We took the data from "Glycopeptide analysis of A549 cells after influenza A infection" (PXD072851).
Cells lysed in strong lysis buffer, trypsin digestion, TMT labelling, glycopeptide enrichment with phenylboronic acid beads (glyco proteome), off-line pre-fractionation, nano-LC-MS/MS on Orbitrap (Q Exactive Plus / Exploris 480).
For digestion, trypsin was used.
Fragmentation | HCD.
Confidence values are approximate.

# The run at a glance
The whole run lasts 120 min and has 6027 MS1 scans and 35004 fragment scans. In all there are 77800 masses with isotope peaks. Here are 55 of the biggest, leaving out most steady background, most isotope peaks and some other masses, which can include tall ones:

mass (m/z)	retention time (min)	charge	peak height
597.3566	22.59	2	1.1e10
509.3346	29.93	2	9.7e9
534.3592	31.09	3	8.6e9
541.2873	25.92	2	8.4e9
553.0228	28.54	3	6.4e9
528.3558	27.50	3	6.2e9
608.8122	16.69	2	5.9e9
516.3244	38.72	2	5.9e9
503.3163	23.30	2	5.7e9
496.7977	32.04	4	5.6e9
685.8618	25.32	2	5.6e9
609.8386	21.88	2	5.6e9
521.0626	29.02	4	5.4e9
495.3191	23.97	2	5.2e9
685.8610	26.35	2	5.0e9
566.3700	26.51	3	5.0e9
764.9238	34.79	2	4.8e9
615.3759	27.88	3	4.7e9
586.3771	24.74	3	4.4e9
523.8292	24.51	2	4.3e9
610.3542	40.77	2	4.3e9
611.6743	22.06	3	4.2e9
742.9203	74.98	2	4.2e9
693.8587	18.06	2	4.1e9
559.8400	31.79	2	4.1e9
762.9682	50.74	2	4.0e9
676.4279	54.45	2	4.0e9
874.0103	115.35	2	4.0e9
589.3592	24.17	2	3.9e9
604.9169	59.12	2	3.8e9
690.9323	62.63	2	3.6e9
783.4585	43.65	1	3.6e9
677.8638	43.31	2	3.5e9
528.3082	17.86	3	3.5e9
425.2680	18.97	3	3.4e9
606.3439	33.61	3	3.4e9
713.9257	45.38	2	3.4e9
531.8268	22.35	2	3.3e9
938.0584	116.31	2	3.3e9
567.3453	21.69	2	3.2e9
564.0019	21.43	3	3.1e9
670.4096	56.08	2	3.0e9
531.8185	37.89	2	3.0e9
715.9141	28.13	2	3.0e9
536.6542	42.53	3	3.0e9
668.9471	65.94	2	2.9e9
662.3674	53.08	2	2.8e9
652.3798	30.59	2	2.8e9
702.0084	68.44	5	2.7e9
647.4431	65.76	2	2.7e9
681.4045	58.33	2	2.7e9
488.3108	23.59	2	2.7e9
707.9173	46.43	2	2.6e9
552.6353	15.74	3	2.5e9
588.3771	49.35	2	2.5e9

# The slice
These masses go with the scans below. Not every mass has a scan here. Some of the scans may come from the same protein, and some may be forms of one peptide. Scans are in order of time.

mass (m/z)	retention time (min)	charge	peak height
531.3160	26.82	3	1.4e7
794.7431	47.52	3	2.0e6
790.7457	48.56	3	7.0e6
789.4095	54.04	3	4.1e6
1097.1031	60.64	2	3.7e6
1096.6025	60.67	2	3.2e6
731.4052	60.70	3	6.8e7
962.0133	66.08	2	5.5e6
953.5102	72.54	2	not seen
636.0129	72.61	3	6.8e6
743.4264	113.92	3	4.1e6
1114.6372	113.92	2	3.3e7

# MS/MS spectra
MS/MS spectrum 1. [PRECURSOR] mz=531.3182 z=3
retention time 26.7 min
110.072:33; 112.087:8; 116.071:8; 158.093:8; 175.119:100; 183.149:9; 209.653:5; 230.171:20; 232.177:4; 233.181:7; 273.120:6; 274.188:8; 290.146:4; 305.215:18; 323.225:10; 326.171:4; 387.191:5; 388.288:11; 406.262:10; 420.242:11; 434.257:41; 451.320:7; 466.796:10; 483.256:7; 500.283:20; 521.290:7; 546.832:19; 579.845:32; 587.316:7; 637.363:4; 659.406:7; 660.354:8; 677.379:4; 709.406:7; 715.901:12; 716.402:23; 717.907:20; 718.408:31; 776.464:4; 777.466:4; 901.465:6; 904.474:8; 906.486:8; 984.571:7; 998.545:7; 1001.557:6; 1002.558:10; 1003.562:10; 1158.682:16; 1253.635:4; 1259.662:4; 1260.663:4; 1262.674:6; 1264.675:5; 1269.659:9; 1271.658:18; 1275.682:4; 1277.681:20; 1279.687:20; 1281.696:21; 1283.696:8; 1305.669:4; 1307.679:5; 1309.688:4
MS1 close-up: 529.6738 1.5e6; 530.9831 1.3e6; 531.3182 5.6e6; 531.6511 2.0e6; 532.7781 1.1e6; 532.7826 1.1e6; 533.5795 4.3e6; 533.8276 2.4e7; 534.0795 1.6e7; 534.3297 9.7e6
Assignment: (+304.21)-EPEK(+304.21)PIDR (confidence 95%)
Labelled peaks:
110.072:33 [n/a]; 112.087:8 [imm(R-NH3)]; 116.071:8 [n/a]; 158.093:8 [y1-NH3]; 175.119:100 [y1]; 183.149:9 [n/a]; 209.653:5 [n/a]; 230.171:20 [n/a]; 232.177:4 [n/a]; 233.181:7 [n/a]; 273.120:6 [y2-NH3]; 274.188:8 [n/a]; 290.146:4 [y2]; 305.215:18 [whole tag]; 323.225:10 [n/a]; 326.171:4 [internal PID]; 387.191:5 [n/a]; 388.288:11 [n/a]; 406.262:10 [a1]; 420.242:11 [n/a]; 434.257:41 [b1]; 451.320:7 [n/a]; 466.796:10 [y5++]; 483.256:7 [y4-NH3]; 500.283:20 [y4]; 521.290:7 [n/a]; 546.832:19 [b4++]; 579.845:32 [y7++]; 587.316:7 [n/a]; 637.363:4 [n/a]; 659.406:7 [internal PEK(+304.21)]; 660.354:8 [b3]; 677.379:4 [n/a]; 709.406:7 [n/a]; 715.901:12 [n/a]; 716.402:23 [n/a]; 717.907:20 [n/a]; 718.408:31 [n/a]; 776.464:4 [n/a]; 777.466:4 [n/a]; 901.465:6 [n/a]; 904.474:8 [n/a]; 906.486:8 [n/a]; 984.571:7 [internal PEK(+304.21)PID]; 998.545:7 [n/a]; 1001.557:6 [n/a]; 1002.558:10 [n/a]; 1003.562:10 [n/a]; 1158.682:16 [y7]; 1253.635:4 [n/a]; 1259.662:4 [n/a]; 1260.663:4 [n/a]; 1262.674:6 [n/a]; 1264.675:5 [n/a]; 1269.659:9 [n/a]; 1271.658:18 [n/a]; 1275.682:4 [n/a]; 1277.681:20 [n/a]; 1279.687:20 [n/a]; 1281.696:21 [n/a]; 1283.696:8 [n/a]; 1305.669:4 [n/a]; 1307.679:5 [n/a]; 1309.688:4 [n/a]

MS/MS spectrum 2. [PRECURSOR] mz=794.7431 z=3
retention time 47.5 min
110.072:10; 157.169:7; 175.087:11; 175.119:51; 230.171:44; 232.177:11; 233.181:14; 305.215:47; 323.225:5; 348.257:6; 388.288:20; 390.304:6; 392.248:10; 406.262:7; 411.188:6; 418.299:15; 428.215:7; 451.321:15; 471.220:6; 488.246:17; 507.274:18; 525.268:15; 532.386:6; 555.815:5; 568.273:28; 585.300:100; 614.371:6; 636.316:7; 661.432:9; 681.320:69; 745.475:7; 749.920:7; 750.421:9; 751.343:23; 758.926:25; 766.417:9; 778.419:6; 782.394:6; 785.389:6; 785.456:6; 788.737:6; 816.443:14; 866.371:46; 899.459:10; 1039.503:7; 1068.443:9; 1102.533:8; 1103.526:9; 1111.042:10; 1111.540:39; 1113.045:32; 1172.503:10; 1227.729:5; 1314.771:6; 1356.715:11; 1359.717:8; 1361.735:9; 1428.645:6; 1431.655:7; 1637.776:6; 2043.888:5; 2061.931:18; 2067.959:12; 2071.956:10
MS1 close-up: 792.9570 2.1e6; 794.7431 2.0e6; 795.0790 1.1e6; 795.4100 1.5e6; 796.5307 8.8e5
Assignment: (+304.21)-SDEDDW(+15.99)SK(+304.21)PLPPSER (confidence 90%)
Labelled peaks:
110.072:10 [n/a]; 157.169:7 [n/a]; 175.087:11 [n/a]; 175.119:51 [y1]; 230.171:44 [n/a]; 232.177:11 [n/a]; 233.181:14 [n/a]; 305.215:47 [whole tag]; 323.225:5 [n/a]; 348.257:6 [n/a]; 388.288:20 [n/a]; 390.304:6 [n/a]; 392.248:10 [b1]; 406.262:7 [n/a]; 411.188:6 [internal PPSE]; 418.299:15 [n/a]; 428.215:7 [n/a]; 451.321:15 [n/a]; 471.220:6 [y4-NH3]; 488.246:17 [y4]; 507.274:18 [b2]; 525.268:15 [n/a]; 532.386:6 [n/a]; 555.815:5 [n/a]; 568.273:28 [y5-NH3]; 585.300:100 [y5]; 614.371:6 [y8++]; 636.316:7 [b3]; 661.432:9 [n/a]; 681.320:69 [n/a]; 745.475:7 [n/a]; 749.920:7 [y10-H2O++]; 750.421:9 [y10-H2O++ M+1]; 751.343:23 [b4]; 758.926:25 [y10++]; 766.417:9 [n/a]; 778.419:6 [n/a]; 782.394:6 [n/a]; 785.389:6 [b8-H2O++]; 785.456:6 [n/a]; 788.737:6 [prec-H2O+++]; 816.443:14 [y11++]; 866.371:46 [b5]; 899.459:10 [b10++]; 1039.503:7 [n/a]; 1068.443:9 [b6]; 1102.533:8 [n/a]; 1103.526:9 [n/a]; 1111.042:10 [n/a]; 1111.540:39 [n/a]; 1113.045:32 [n/a]; 1172.503:10 [n/a]; 1227.729:5 [y8]; 1314.771:6 [y9]; 1356.715:11 [n/a]; 1359.717:8 [n/a]; 1361.735:9 [n/a]; 1428.645:6 [n/a]; 1431.655:7 [n/a]; 1637.776:6 [n/a]; 2043.888:5 [n/a]; 2061.931:18 [n/a]; 2067.959:12 [n/a]; 2071.956:10 [n/a]

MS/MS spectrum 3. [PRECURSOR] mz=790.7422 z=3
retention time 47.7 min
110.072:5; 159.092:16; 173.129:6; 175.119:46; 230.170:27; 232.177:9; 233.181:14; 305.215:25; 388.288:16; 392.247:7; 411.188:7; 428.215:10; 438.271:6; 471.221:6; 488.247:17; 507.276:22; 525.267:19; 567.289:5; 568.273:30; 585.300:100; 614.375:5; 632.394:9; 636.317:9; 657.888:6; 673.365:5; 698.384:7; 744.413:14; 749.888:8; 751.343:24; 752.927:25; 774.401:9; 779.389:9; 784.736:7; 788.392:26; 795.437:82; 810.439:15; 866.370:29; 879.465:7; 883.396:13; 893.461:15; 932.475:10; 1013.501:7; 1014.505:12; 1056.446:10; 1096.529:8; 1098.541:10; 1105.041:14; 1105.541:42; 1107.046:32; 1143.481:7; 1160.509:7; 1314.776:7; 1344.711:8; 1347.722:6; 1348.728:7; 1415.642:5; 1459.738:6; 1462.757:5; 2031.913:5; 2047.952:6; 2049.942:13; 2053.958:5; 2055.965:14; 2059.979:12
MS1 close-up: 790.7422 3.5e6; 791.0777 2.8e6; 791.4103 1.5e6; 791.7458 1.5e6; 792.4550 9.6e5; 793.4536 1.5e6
Against scan 2, this peptide measures about 12.00 Da lighter. The peaks in common include that scan's b3, b4, b5, y1, y4, y5, y8++ and y9. Shifted by that mass, divided by the ion's charge: scan 2's b6 to 1056.446, b10++ to 893.461, y10++ to 752.927, y11++ to 810.439.
Assignment: (+304.21)-SDEDDW(+3.99)SK(+304.21)PLPPSER (confidence 90%)
Labelled peaks:
110.072:5 [n/a]; 159.092:16 [imm(W)]; 173.129:6 [n/a]; 175.119:46 [y1]; 230.170:27 [n/a]; 232.177:9 [n/a]; 233.181:14 [n/a]; 305.215:25 [whole tag]; 388.288:16 [n/a]; 392.247:7 [b1]; 411.188:7 [internal PPSE]; 428.215:10 [n/a]; 438.271:6 [n/a]; 471.221:6 [y4-NH3]; 488.247:17 [y4]; 507.276:22 [b2]; 525.267:19 [n/a]; 567.289:5 [y5-H2O]; 568.273:30 [y5-NH3]; 585.300:100 [y5]; 614.375:5 [y8++]; 632.394:9 [n/a]; 636.317:9 [b3]; 657.888:6 [y9++]; 673.365:5 [n/a]; 698.384:7 [y6]; 744.413:14 [y10-NH3++]; 749.888:8 [n/a]; 751.343:24 [b4]; 752.927:25 [y10++]; 774.401:9 [n/a]; 779.389:9 [b8-H2O++]; 784.736:7 [prec-H2O+++]; 788.392:26 [b8++]; 795.437:82 [y7]; 810.439:15 [y11++]; 866.370:29 [b5]; 879.465:7 [n/a]; 883.396:13 [n/a]; 893.461:15 [b10++]; 932.475:10 [y13++]; 1013.501:7 [n/a]; 1014.505:12 [n/a]; 1056.446:10 [b6]; 1096.529:8 [n/a]; 1098.541:10 [n/a]; 1105.041:14 [n/a]; 1105.541:42 [n/a]; 1107.046:32 [n/a]; 1143.481:7 [b7]; 1160.509:7 [n/a]; 1314.776:7 [y9]; 1344.711:8 [n/a]; 1347.722:6 [n/a]; 1348.728:7 [n/a]; 1415.642:5 [n/a]; 1459.738:6 [n/a]; 1462.757:5 [n/a]; 2031.913:5 [n/a]; 2047.952:6 [n/a]; 2049.942:13 [n/a]; 2053.958:5 [n/a]; 2055.965:14 [n/a]; 2059.979:12 [n/a]

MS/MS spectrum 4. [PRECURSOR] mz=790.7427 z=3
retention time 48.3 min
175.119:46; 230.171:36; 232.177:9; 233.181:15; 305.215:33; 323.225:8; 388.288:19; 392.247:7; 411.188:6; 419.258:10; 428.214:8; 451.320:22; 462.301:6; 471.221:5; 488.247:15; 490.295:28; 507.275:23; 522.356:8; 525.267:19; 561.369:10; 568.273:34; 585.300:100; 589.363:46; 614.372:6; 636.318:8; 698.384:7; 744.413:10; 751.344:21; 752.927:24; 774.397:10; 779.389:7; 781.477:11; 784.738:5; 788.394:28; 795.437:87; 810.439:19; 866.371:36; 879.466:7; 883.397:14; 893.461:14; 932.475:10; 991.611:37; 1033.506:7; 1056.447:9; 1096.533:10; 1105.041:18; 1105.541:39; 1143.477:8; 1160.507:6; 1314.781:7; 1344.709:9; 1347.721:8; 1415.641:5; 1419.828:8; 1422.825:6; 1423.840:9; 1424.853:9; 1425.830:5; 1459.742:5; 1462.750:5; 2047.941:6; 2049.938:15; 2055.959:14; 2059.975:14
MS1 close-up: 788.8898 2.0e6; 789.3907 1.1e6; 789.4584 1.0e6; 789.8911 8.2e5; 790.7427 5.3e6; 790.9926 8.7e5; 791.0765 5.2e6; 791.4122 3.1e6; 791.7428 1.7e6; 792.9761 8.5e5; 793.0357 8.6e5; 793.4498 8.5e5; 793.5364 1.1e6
Same precursor as scan 3. Recurring here: that scan's y5, y6, y7, y8++, y9, y10++, y11++ and y13++.
Assignment: (+304.21)-SDEDDW(+3.99)SK(+304.21)PLPPSER (confidence 90%)
Labelled peaks:
175.119:46 [y1]; 230.171:36 [n/a]; 232.177:9 [n/a]; 233.181:15 [n/a]; 305.215:33 [whole tag]; 323.225:8 [n/a]; 388.288:19 [n/a]; 392.247:7 [b1]; 411.188:6 [internal PPSE]; 419.258:10 [n/a]; 428.214:8 [n/a]; 451.320:22 [n/a]; 462.301:6 [n/a]; 471.221:5 [y4-NH3]; 488.247:15 [y4]; 490.295:28 [n/a]; 507.275:23 [b2]; 522.356:8 [n/a]; 525.267:19 [n/a]; 561.369:10 [n/a]; 568.273:34 [y5-NH3]; 585.300:100 [y5]; 589.363:46 [n/a]; 614.372:6 [y8++]; 636.318:8 [b3]; 698.384:7 [y6]; 744.413:10 [y10-NH3++]; 751.344:21 [b4]; 752.927:24 [y10++]; 774.397:10 [n/a]; 779.389:7 [b8-H2O++]; 781.477:11 [n/a]; 784.738:5 [prec-H2O+++]; 788.394:28 [b8++]; 795.437:87 [y7]; 810.439:19 [y11++]; 866.371:36 [b5]; 879.466:7 [n/a]; 883.397:14 [n/a]; 893.461:14 [b10++]; 932.475:10 [y13++]; 991.611:37 [n/a]; 1033.506:7 [n/a]; 1056.447:9 [b6]; 1096.533:10 [n/a]; 1105.041:18 [n/a]; 1105.541:39 [n/a]; 1143.477:8 [b7]; 1160.507:6 [n/a]; 1314.781:7 [y9]; 1344.709:9 [n/a]; 1347.721:8 [n/a]; 1415.641:5 [n/a]; 1419.828:8 [n/a]; 1422.825:6 [n/a]; 1423.840:9 [n/a]; 1424.853:9 [n/a]; 1425.830:5 [n/a]; 1459.742:5 [n/a]; 1462.750:5 [n/a]; 2047.941:6 [n/a]; 2049.938:15 [n/a]; 2055.959:14 [n/a]; 2059.975:14 [n/a]

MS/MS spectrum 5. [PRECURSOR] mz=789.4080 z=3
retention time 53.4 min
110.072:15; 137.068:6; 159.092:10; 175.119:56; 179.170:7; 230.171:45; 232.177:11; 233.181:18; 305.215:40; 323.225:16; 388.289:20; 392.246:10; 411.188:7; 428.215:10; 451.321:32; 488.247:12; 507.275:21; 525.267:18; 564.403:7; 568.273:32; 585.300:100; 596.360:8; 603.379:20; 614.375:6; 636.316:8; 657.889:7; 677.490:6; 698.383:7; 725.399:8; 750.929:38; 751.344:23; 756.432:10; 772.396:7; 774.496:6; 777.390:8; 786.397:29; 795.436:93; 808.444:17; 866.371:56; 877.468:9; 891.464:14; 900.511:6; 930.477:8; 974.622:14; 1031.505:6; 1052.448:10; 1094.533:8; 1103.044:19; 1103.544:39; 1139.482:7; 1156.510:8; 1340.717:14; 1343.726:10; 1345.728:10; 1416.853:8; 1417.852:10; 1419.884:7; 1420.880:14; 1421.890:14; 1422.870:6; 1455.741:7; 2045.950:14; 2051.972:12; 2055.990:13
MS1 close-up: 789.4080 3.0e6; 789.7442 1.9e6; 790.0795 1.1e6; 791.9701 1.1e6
Relative to scan 3, this peptide measures about 4.00 Da lighter. The peaks in common include scan 3's b5, y1, y4, y5, y6, y7, y8++ and y9++. Moved by the same mass, divided by the ion's charge: scan 3's b6 to 1052.448, b7 to 1139.482, b8++ to 786.397, b10++ to 891.464, y10++ to 750.929.
Assignment: (+304.21)-SDEDDWSK(+304.21)PLPPSER (confidence 99%)
Labelled peaks:
110.072:15 [n/a]; 137.068:6 [n/a]; 159.092:10 [imm(W)]; 175.119:56 [y1]; 179.170:7 [n/a]; 230.171:45 [n/a]; 232.177:11 [n/a]; 233.181:18 [n/a]; 305.215:40 [whole tag]; 323.225:16 [n/a]; 388.289:20 [n/a]; 392.246:10 [b1]; 411.188:7 [internal PPSE]; 428.215:10 [n/a]; 451.321:32 [n/a]; 488.247:12 [y4]; 507.275:21 [b2]; 525.267:18 [n/a]; 564.403:7 [n/a]; 568.273:32 [y5-NH3]; 585.300:100 [y5]; 596.360:8 [n/a]; 603.379:20 [n/a]; 614.375:6 [y8++]; 636.316:8 [b3]; 657.889:7 [y9++]; 677.490:6 [n/a]; 698.383:7 [y6]; 725.399:8 [n/a]; 750.929:38 [y10++]; 751.344:23 [b4]; 756.432:10 [n/a]; 772.396:7 [n/a]; 774.496:6 [n/a]; 777.390:8 [b8-H2O++]; 786.397:29 [b8++]; 795.436:93 [y7]; 808.444:17 [y11++]; 866.371:56 [b5]; 877.468:9 [n/a]; 891.464:14 [b10++]; 900.511:6 [n/a]; 930.477:8 [y13++]; 974.622:14 [n/a]; 1031.505:6 [n/a]; 1052.448:10 [b6]; 1094.533:8 [n/a]; 1103.044:19 [n/a]; 1103.544:39 [n/a]; 1139.482:7 [b7]; 1156.510:8 [n/a]; 1340.717:14 [n/a]; 1343.726:10 [n/a]; 1345.728:10 [n/a]; 1416.853:8 [n/a]; 1417.852:10 [n/a]; 1419.884:7 [n/a]; 1420.880:14 [n/a]; 1421.890:14 [n/a]; 1422.870:6 [n/a]; 1455.741:7 [n/a]; 2045.950:14 [n/a]; 2051.972:12 [n/a]; 2055.990:13 [n/a]

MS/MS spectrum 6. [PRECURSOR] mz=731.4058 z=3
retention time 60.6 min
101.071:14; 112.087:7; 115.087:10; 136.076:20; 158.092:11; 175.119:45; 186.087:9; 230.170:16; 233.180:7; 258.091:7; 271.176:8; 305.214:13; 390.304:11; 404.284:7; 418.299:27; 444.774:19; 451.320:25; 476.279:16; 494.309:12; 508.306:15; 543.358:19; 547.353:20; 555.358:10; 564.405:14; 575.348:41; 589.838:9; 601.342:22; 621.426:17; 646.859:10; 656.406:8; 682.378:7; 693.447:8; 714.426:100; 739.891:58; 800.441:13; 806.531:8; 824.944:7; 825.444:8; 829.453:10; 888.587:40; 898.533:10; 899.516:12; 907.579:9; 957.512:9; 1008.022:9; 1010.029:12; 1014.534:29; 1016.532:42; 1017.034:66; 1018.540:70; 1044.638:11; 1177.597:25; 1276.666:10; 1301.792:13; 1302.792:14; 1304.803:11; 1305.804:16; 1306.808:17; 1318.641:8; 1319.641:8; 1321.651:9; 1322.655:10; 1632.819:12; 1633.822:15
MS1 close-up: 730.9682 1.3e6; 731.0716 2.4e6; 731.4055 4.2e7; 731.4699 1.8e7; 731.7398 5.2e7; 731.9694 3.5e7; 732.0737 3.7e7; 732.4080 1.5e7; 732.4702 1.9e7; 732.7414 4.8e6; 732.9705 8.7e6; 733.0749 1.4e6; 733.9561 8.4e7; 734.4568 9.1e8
Assignment: (+304.21)-VRPC(+57.02)VVYGGADIGQQIR (confidence 99%)
Labelled peaks:
101.071:14 [imm(Q)]; 112.087:7 [imm(R-NH3)]; 115.087:10 [n/a]; 136.076:20 [imm(Y)]; 158.092:11 [y1-NH3]; 175.119:45 [y1]; 186.087:9 [internal GGA]; 230.170:16 [n/a]; 233.180:7 [n/a]; 258.091:7 [n/a]; 271.176:8 [y2-NH3]; 305.214:13 [whole tag]; 390.304:11 [n/a]; 404.284:7 [b1]; 418.299:27 [n/a]; 444.774:19 [n/a]; 451.320:25 [n/a]; 476.279:16 [n/a]; 494.309:12 [n/a]; 508.306:15 [b6++]; 543.358:19 [b2-NH3]; 547.353:20 [n/a]; 555.358:10 [n/a]; 564.405:14 [n/a]; 575.348:41 [n/a]; 589.838:9 [b7++]; 601.342:22 [y5]; 621.426:17 [n/a]; 646.859:10 [b9++]; 656.406:8 [n/a]; 682.378:7 [b10++]; 693.447:8 [n/a]; 714.426:100 [y6]; 739.891:58 [b11++]; 800.441:13 [b4-NH3]; 806.531:8 [n/a]; 824.944:7 [b13++]; 825.444:8 [b13++ M+1]; 829.453:10 [y7]; 888.587:40 [n/a]; 898.533:10 [b5-H2O]; 899.516:12 [b5-NH3]; 907.579:9 [n/a]; 957.512:9 [y9]; 1008.022:9 [n/a]; 1010.029:12 [n/a]; 1014.534:29 [y10]; 1016.532:42 [n/a]; 1017.034:66 [n/a]; 1018.540:70 [n/a]; 1044.638:11 [n/a]; 1177.597:25 [y11]; 1276.666:10 [y12]; 1301.792:13 [n/a]; 1302.792:14 [n/a]; 1304.803:11 [n/a]; 1305.804:16 [n/a]; 1306.808:17 [n/a]; 1318.641:8 [n/a]; 1319.641:8 [n/a]; 1321.651:9 [n/a]; 1322.655:10 [n/a]; 1632.819:12 [y15]; 1633.822:15 [y15 M+1]

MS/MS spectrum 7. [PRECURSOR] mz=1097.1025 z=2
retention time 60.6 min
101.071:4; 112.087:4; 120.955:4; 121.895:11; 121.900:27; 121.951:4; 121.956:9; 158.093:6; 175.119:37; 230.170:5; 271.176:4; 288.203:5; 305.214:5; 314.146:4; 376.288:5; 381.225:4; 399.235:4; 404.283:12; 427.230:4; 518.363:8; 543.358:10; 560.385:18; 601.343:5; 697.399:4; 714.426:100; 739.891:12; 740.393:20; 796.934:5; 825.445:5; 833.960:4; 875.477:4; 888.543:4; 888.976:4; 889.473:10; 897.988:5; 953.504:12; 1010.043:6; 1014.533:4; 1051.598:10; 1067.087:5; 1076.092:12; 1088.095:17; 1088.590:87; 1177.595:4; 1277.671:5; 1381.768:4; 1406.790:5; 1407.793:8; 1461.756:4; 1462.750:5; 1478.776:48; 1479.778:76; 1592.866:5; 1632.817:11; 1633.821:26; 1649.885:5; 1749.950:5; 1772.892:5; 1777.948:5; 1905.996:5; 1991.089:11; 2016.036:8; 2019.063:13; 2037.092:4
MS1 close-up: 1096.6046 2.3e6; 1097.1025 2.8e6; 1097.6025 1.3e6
Assignment: (+304.21)-VRPC(+57.02)VVYGGADIGQQIR at M+1 (confidence 99%)
Labelled peaks:
101.071:4 [imm(Q)]; 112.087:4 [imm(R-NH3)]; 120.955:4 [n/a]; 121.895:11 [n/a]; 121.900:27 [n/a]; 121.951:4 [n/a]; 121.956:9 [n/a]; 158.093:6 [y1-NH3]; 175.119:37 [y1]; 230.170:5 [n/a]; 271.176:4 [y2-NH3]; 288.203:5 [y2]; 305.214:5 [whole tag]; 314.146:4 [internal GQQ]; 376.288:5 [a1]; 381.225:4 [n/a]; 399.235:4 [y3-NH3]; 404.283:12 [b1]; 427.230:4 [internal IGQQ]; 518.363:8 [n/a]; 543.358:10 [b2-NH3]; 560.385:18 [b2]; 601.343:5 [y5]; 697.399:4 [y6-NH3]; 714.426:100 [y6]; 739.891:12 [b11++]; 740.393:20 [b11++ M+1]; 796.934:5 [n/a]; 825.445:5 [n/a]; 833.960:4 [n/a]; 875.477:4 [n/a]; 888.543:4 [n/a]; 888.976:4 [b14++]; 889.473:10 [b14++ M+1]; 897.988:5 [n/a]; 953.504:12 [n/a]; 1010.043:6 [n/a]; 1014.533:4 [y10]; 1051.598:10 [n/a]; 1067.087:5 [n/a]; 1076.092:12 [n/a]; 1088.095:17 [prec-NH3++]; 1088.590:87 [prec-NH3++ M+1]; 1177.595:4 [y11]; 1277.671:5 [n/a]; 1381.768:4 [n/a]; 1406.790:5 [n/a]; 1407.793:8 [n/a]; 1461.756:4 [b11-NH3]; 1462.750:5 [b11-NH3 M+1]; 1478.776:48 [b11]; 1479.778:76 [b11 M+1]; 1592.866:5 [n/a]; 1632.817:11 [y15]; 1633.821:26 [y15 M+1]; 1649.885:5 [n/a]; 1749.950:5 [n/a]; 1772.892:5 [n/a]; 1777.948:5 [n/a]; 1905.996:5 [n/a]; 1991.089:11 [n/a]; 2016.036:8 [n/a]; 2019.063:13 [n/a]; 2037.092:4 [n/a]

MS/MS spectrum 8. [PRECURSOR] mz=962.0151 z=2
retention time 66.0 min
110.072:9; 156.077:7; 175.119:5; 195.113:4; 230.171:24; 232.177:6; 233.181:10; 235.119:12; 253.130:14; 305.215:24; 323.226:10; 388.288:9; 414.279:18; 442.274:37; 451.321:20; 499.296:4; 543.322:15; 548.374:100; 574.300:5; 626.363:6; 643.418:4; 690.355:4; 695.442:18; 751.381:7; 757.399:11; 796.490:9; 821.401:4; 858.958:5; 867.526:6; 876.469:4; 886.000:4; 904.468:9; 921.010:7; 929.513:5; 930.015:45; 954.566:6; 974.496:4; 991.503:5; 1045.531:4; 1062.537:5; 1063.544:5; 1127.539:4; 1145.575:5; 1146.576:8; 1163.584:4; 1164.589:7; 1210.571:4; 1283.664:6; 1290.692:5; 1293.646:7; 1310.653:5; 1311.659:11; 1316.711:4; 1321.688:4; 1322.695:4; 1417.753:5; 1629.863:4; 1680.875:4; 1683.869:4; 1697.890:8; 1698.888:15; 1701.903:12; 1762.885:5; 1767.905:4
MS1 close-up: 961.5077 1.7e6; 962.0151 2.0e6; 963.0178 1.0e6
Assignment: (+304.21)-HTM(+15.99)MFSATFPK(+304.21) at M+1 (confidence 80%) / (+304.21)-HTMM(+15.99)FSATFPK(+304.21) at M+1 (confidence 15%)
Labelled peaks, taking the likeliest candidate:
110.072:9 [imm(H)]; 156.077:7 [n/a]; 175.119:5 [n/a]; 195.113:4 [n/a]; 230.171:24 [n/a]; 232.177:6 [n/a]; 233.181:10 [n/a]; 235.119:12 [n/a]; 253.130:14 [n/a]; 305.215:24 [whole tag]; 323.226:10 [n/a]; 388.288:9 [n/a]; 414.279:18 [a1]; 442.274:37 [b1]; 451.321:20 [y1]; 499.296:4 [n/a]; 543.322:15 [b2]; 548.374:100 [y2]; 574.300:5 [n/a]; 626.363:6 [b3-CH4SO]; 643.418:4 [n/a]; 690.355:4 [b3]; 695.442:18 [y3]; 751.381:7 [n/a]; 757.399:11 [b4-CH4SO]; 796.490:9 [y4]; 821.401:4 [b4]; 858.958:5 [n/a]; 867.526:6 [y5]; 876.469:4 [n/a]; 886.000:4 [n/a]; 904.468:9 [b5-CH4SO]; 921.010:7 [n/a]; 929.513:5 [prec-CH4SO++]; 930.015:45 [prec-CH4SO++ M+1]; 954.566:6 [y6]; 974.496:4 [n/a]; 991.503:5 [b6-CH4SO]; 1045.531:4 [n/a]; 1062.537:5 [b7-CH4SO]; 1063.544:5 [b7-CH4SO M+1]; 1127.539:4 [n/a]; 1145.575:5 [n/a]; 1146.576:8 [n/a]; 1163.584:4 [b8-CH4SO]; 1164.589:7 [b8-CH4SO M+1]; 1210.571:4 [n/a]; 1283.664:6 [n/a]; 1290.692:5 [n/a]; 1293.646:7 [n/a]; 1310.653:5 [b9-CH4SO]; 1311.659:11 [b9-CH4SO M+1]; 1316.711:4 [n/a]; 1321.688:4 [n/a]; 1322.695:4 [n/a]; 1417.753:5 [n/a]; 1629.863:4 [n/a]; 1680.875:4 [n/a]; 1683.869:4 [n/a]; 1697.890:8 [n/a]; 1698.888:15 [n/a]; 1701.903:12 [n/a]; 1762.885:5 [n/a]; 1767.905:4 [n/a]

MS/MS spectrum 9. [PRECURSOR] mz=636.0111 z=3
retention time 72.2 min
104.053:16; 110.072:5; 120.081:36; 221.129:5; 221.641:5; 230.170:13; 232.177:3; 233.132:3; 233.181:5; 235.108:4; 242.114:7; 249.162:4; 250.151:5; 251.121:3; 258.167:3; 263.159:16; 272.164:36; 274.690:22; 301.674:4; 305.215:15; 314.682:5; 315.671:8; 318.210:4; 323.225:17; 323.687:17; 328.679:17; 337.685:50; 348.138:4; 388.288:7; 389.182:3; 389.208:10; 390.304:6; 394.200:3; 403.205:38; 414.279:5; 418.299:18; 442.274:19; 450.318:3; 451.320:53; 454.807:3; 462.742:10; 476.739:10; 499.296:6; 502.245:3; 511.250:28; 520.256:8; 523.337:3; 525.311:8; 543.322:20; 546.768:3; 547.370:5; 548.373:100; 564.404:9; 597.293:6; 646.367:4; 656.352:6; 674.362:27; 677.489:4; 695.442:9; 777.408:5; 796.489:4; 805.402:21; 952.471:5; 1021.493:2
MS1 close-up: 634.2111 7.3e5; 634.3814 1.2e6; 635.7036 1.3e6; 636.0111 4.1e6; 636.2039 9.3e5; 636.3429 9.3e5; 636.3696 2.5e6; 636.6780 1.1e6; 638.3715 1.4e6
Assignment: (+304.21)-HTMMFSATFPK(+304.21) (confidence 99%)
Labelled peaks:
104.053:16 [imm(M)]; 110.072:5 [imm(H)]; 120.081:36 [imm(F)]; 221.129:5 [n/a]; 221.641:5 [b1++]; 230.170:13 [n/a]; 232.177:3 [n/a]; 233.132:3 [n/a]; 233.181:5 [n/a]; 235.108:4 [internal FS]; 242.114:7 [n/a]; 249.162:4 [n/a]; 250.151:5 [n/a]; 251.121:3 [n/a]; 258.167:3 [n/a]; 263.159:16 [b2-H2O++]; 272.164:36 [b2++]; 274.690:22 [y2++]; 301.674:4 [n/a]; 305.215:15 [whole tag]; 314.682:5 [n/a]; 315.671:8 [n/a]; 318.210:4 [n/a]; 323.225:17 [n/a]; 323.687:17 [n/a]; 328.679:17 [b3-H2O++]; 337.685:50 [b3++]; 348.138:4 [n/a]; 388.288:7 [n/a]; 389.182:3 [n/a]; 389.208:10 [n/a]; 390.304:6 [n/a]; 394.200:3 [b4-H2O++]; 403.205:38 [b4++]; 414.279:5 [a1]; 418.299:18 [n/a]; 442.274:19 [b1]; 450.318:3 [n/a]; 451.320:53 [y1]; 454.807:3 [n/a]; 462.742:10 [n/a]; 476.739:10 [b5++]; 499.296:6 [n/a]; 502.245:3 [n/a]; 511.250:28 [b6-H2O++]; 520.256:8 [b6++]; 523.337:3 [n/a]; 525.311:8 [b2-H2O]; 543.322:20 [b2]; 546.768:3 [b7-H2O++]; 547.370:5 [n/a]; 548.373:100 [y2]; 564.404:9 [n/a]; 597.293:6 [b8-H2O++]; 646.367:4 [a3]; 656.352:6 [b3-H2O]; 674.362:27 [b3]; 677.489:4 [n/a]; 695.442:9 [y3]; 777.408:5 [a4]; 796.489:4 [y4]; 805.402:21 [b4]; 952.471:5 [b5]; 1021.493:2 [b6-H2O]

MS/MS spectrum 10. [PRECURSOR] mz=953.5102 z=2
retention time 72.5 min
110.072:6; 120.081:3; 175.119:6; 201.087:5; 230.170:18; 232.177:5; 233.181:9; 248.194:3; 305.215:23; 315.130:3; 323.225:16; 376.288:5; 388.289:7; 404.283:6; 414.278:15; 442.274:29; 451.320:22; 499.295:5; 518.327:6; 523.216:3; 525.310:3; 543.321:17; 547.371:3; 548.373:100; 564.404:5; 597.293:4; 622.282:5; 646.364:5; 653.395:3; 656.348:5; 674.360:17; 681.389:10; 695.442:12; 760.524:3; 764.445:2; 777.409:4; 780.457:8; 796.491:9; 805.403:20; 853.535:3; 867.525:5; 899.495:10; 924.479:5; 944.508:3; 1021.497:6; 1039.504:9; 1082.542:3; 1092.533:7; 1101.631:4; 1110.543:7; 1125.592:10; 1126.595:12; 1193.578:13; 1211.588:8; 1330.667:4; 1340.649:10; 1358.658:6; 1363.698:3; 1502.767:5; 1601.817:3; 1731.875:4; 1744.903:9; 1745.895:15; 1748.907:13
Same neutral mass as scan 9, at another charge and at about the same time. The peaks in common include that scan's b1, b2, b3, b4, y1, y2, y3 and y4.
Assignment: (+304.21)-HTMMFSATFPK(+304.21) (confidence 90%)
Labelled peaks:
110.072:6 [imm(H)]; 120.081:3 [imm(F)]; 175.119:6 [n/a]; 201.087:5 [n/a]; 230.170:18 [n/a]; 232.177:5 [n/a]; 233.181:9 [n/a]; 248.194:3 [n/a]; 305.215:23 [whole tag]; 315.130:3 [n/a]; 323.225:16 [n/a]; 376.288:5 [n/a]; 388.289:7 [n/a]; 404.283:6 [n/a]; 414.278:15 [a1]; 442.274:29 [b1]; 451.320:22 [y1]; 499.295:5 [n/a]; 518.327:6 [n/a]; 523.216:3 [n/a]; 525.310:3 [b2-H2O]; 543.321:17 [b2]; 547.371:3 [n/a]; 548.373:100 [y2]; 564.404:5 [n/a]; 597.293:4 [b8-H2O++]; 622.282:5 [n/a]; 646.364:5 [a3]; 653.395:3 [n/a]; 656.348:5 [b3-H2O]; 674.360:17 [b3]; 681.389:10 [n/a]; 695.442:12 [y3]; 760.524:3 [n/a]; 764.445:2 [n/a]; 777.409:4 [a4]; 780.457:8 [n/a]; 796.491:9 [y4]; 805.403:20 [b4]; 853.535:3 [n/a]; 867.525:5 [y5]; 899.495:10 [n/a]; 924.479:5 [n/a]; 944.508:3 [prec-H2O++]; 1021.497:6 [b6-H2O]; 1039.504:9 [b6]; 1082.542:3 [a7]; 1092.533:7 [b7-H2O]; 1101.631:4 [y7]; 1110.543:7 [b7]; 1125.592:10 [n/a]; 1126.595:12 [n/a]; 1193.578:13 [b8-H2O]; 1211.588:8 [b8]; 1330.667:4 [a9]; 1340.649:10 [b9-H2O]; 1358.658:6 [b9]; 1363.698:3 [y9]; 1502.767:5 [n/a]; 1601.817:3 [n/a]; 1731.875:4 [n/a]; 1744.903:9 [n/a]; 1745.895:15 [n/a]; 1748.907:13 [n/a]

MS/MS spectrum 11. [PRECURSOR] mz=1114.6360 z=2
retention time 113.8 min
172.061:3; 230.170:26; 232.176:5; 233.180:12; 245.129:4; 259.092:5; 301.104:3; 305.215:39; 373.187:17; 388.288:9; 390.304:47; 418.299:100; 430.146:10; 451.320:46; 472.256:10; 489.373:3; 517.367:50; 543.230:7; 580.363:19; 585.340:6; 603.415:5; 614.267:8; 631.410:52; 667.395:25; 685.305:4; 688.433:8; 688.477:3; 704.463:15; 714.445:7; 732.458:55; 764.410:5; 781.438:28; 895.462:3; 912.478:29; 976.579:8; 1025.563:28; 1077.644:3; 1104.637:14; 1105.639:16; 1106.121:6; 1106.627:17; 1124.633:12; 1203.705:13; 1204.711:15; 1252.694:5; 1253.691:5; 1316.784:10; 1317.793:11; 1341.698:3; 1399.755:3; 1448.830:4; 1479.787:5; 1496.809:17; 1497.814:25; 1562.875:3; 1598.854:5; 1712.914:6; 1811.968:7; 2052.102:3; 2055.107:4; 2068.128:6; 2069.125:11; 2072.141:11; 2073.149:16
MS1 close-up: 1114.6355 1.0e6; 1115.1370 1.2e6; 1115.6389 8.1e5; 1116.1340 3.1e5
Assignment: (+304.21)-IVNTPFQVLMNSEK(+304.21) (confidence 99%)
Labelled peaks:
172.061:3 [n/a]; 230.170:26 [n/a]; 232.176:5 [n/a]; 233.180:12 [n/a]; 245.129:4 [internal PF]; 259.092:5 [n/a]; 301.104:3 [n/a]; 305.215:39 [whole tag]; 373.187:17 [internal PFQ]; 388.288:9 [n/a]; 390.304:47 [a1]; 418.299:100 [b1]; 430.146:10 [n/a]; 451.320:46 [y1]; 472.256:10 [internal PFQV]; 489.373:3 [a2]; 517.367:50 [b2]; 543.230:7 [n/a]; 580.363:19 [y2]; 585.340:6 [internal PFQVL]; 603.415:5 [a3]; 614.267:8 [n/a]; 631.410:52 [b3]; 667.395:25 [y3]; 685.305:4 [n/a]; 688.433:8 [n/a]; 688.477:3 [n/a]; 704.463:15 [a4]; 714.445:7 [b4-H2O]; 732.458:55 [b4]; 764.410:5 [y4-NH3]; 781.438:28 [y4]; 895.462:3 [n/a]; 912.478:29 [y5]; 976.579:8 [b6]; 1025.563:28 [y6]; 1077.644:3 [n/a]; 1104.637:14 [b7]; 1105.639:16 [prec-H2O++]; 1106.121:6 [prec-NH3++]; 1106.627:17 [y7-H2O]; 1124.633:12 [y7]; 1203.705:13 [b8]; 1204.711:15 [b8 M+1]; 1252.694:5 [y8]; 1253.691:5 [y8 M+1]; 1316.784:10 [b9]; 1317.793:11 [b9 M+1]; 1341.698:3 [n/a]; 1399.755:3 [y9]; 1448.830:4 [n/a]; 1479.787:5 [y10-NH3]; 1496.809:17 [y10]; 1497.814:25 [y10 M+1]; 1562.875:3 [n/a]; 1598.854:5 [n/a]; 1712.914:6 [n/a]; 1811.968:7 [n/a]; 2052.102:3 [n/a]; 2055.107:4 [n/a]; 2068.128:6 [n/a]; 2069.125:11 [n/a]; 2072.141:11 [n/a]; 2073.149:16 [n/a]

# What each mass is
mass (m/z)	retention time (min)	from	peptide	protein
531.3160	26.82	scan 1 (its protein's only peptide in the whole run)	(+304.21)-EPEK(+304.21)PIDR	SAP18 (rests on one peptide)
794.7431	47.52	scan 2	(+304.21)-SDEDDW(+15.99)SK(+304.21)PLPPSER	DDX3X
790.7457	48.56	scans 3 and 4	(+304.21)-SDEDDW(+3.99)SK(+304.21)PLPPSER	DDX3X
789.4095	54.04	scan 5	(+304.21)-SDEDDWSK(+304.21)PLPPSER	DDX3X
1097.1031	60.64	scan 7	(+304.21)-VRPC(+57.02)VVYGGADIGQQIR at M+1	DDX3X (or a close relative)
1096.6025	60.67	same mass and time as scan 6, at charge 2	(+304.21)-VRPC(+57.02)VVYGGADIGQQIR	DDX3X (or a close relative)
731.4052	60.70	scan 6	(+304.21)-VRPC(+57.02)VVYGGADIGQQIR	DDX3X (or a close relative)
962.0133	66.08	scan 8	(+304.21)-HTM(+15.99)MFSATFPK(+304.21) at M+1 (site uncertain)	DDX3X (or a close relative)
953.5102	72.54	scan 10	(+304.21)-HTMMFSATFPK(+304.21)	DDX3X (or a close relative)
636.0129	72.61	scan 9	(+304.21)-HTMMFSATFPK(+304.21)	DDX3X (or a close relative)
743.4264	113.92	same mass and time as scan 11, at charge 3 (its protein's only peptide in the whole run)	(+304.21)-IVNTPFQVLMNSEK(+304.21)	TM9SF4 (rests on one peptide)
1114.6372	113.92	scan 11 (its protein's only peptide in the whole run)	(+304.21)-IVNTPFQVLMNSEK(+304.21)	TM9SF4 (rests on one peptide)

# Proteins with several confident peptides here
- Scans 2, 3, 4, 5, 6, 7, 8, 9 and 10: 3 peptides of ATP-dependent RNA helicase DDX3X (DDX3X, O00571). These scans cover residues 131-145, 295-311 and 377-387 of its 662 residues. 2 of the peptides could also come from a close relative.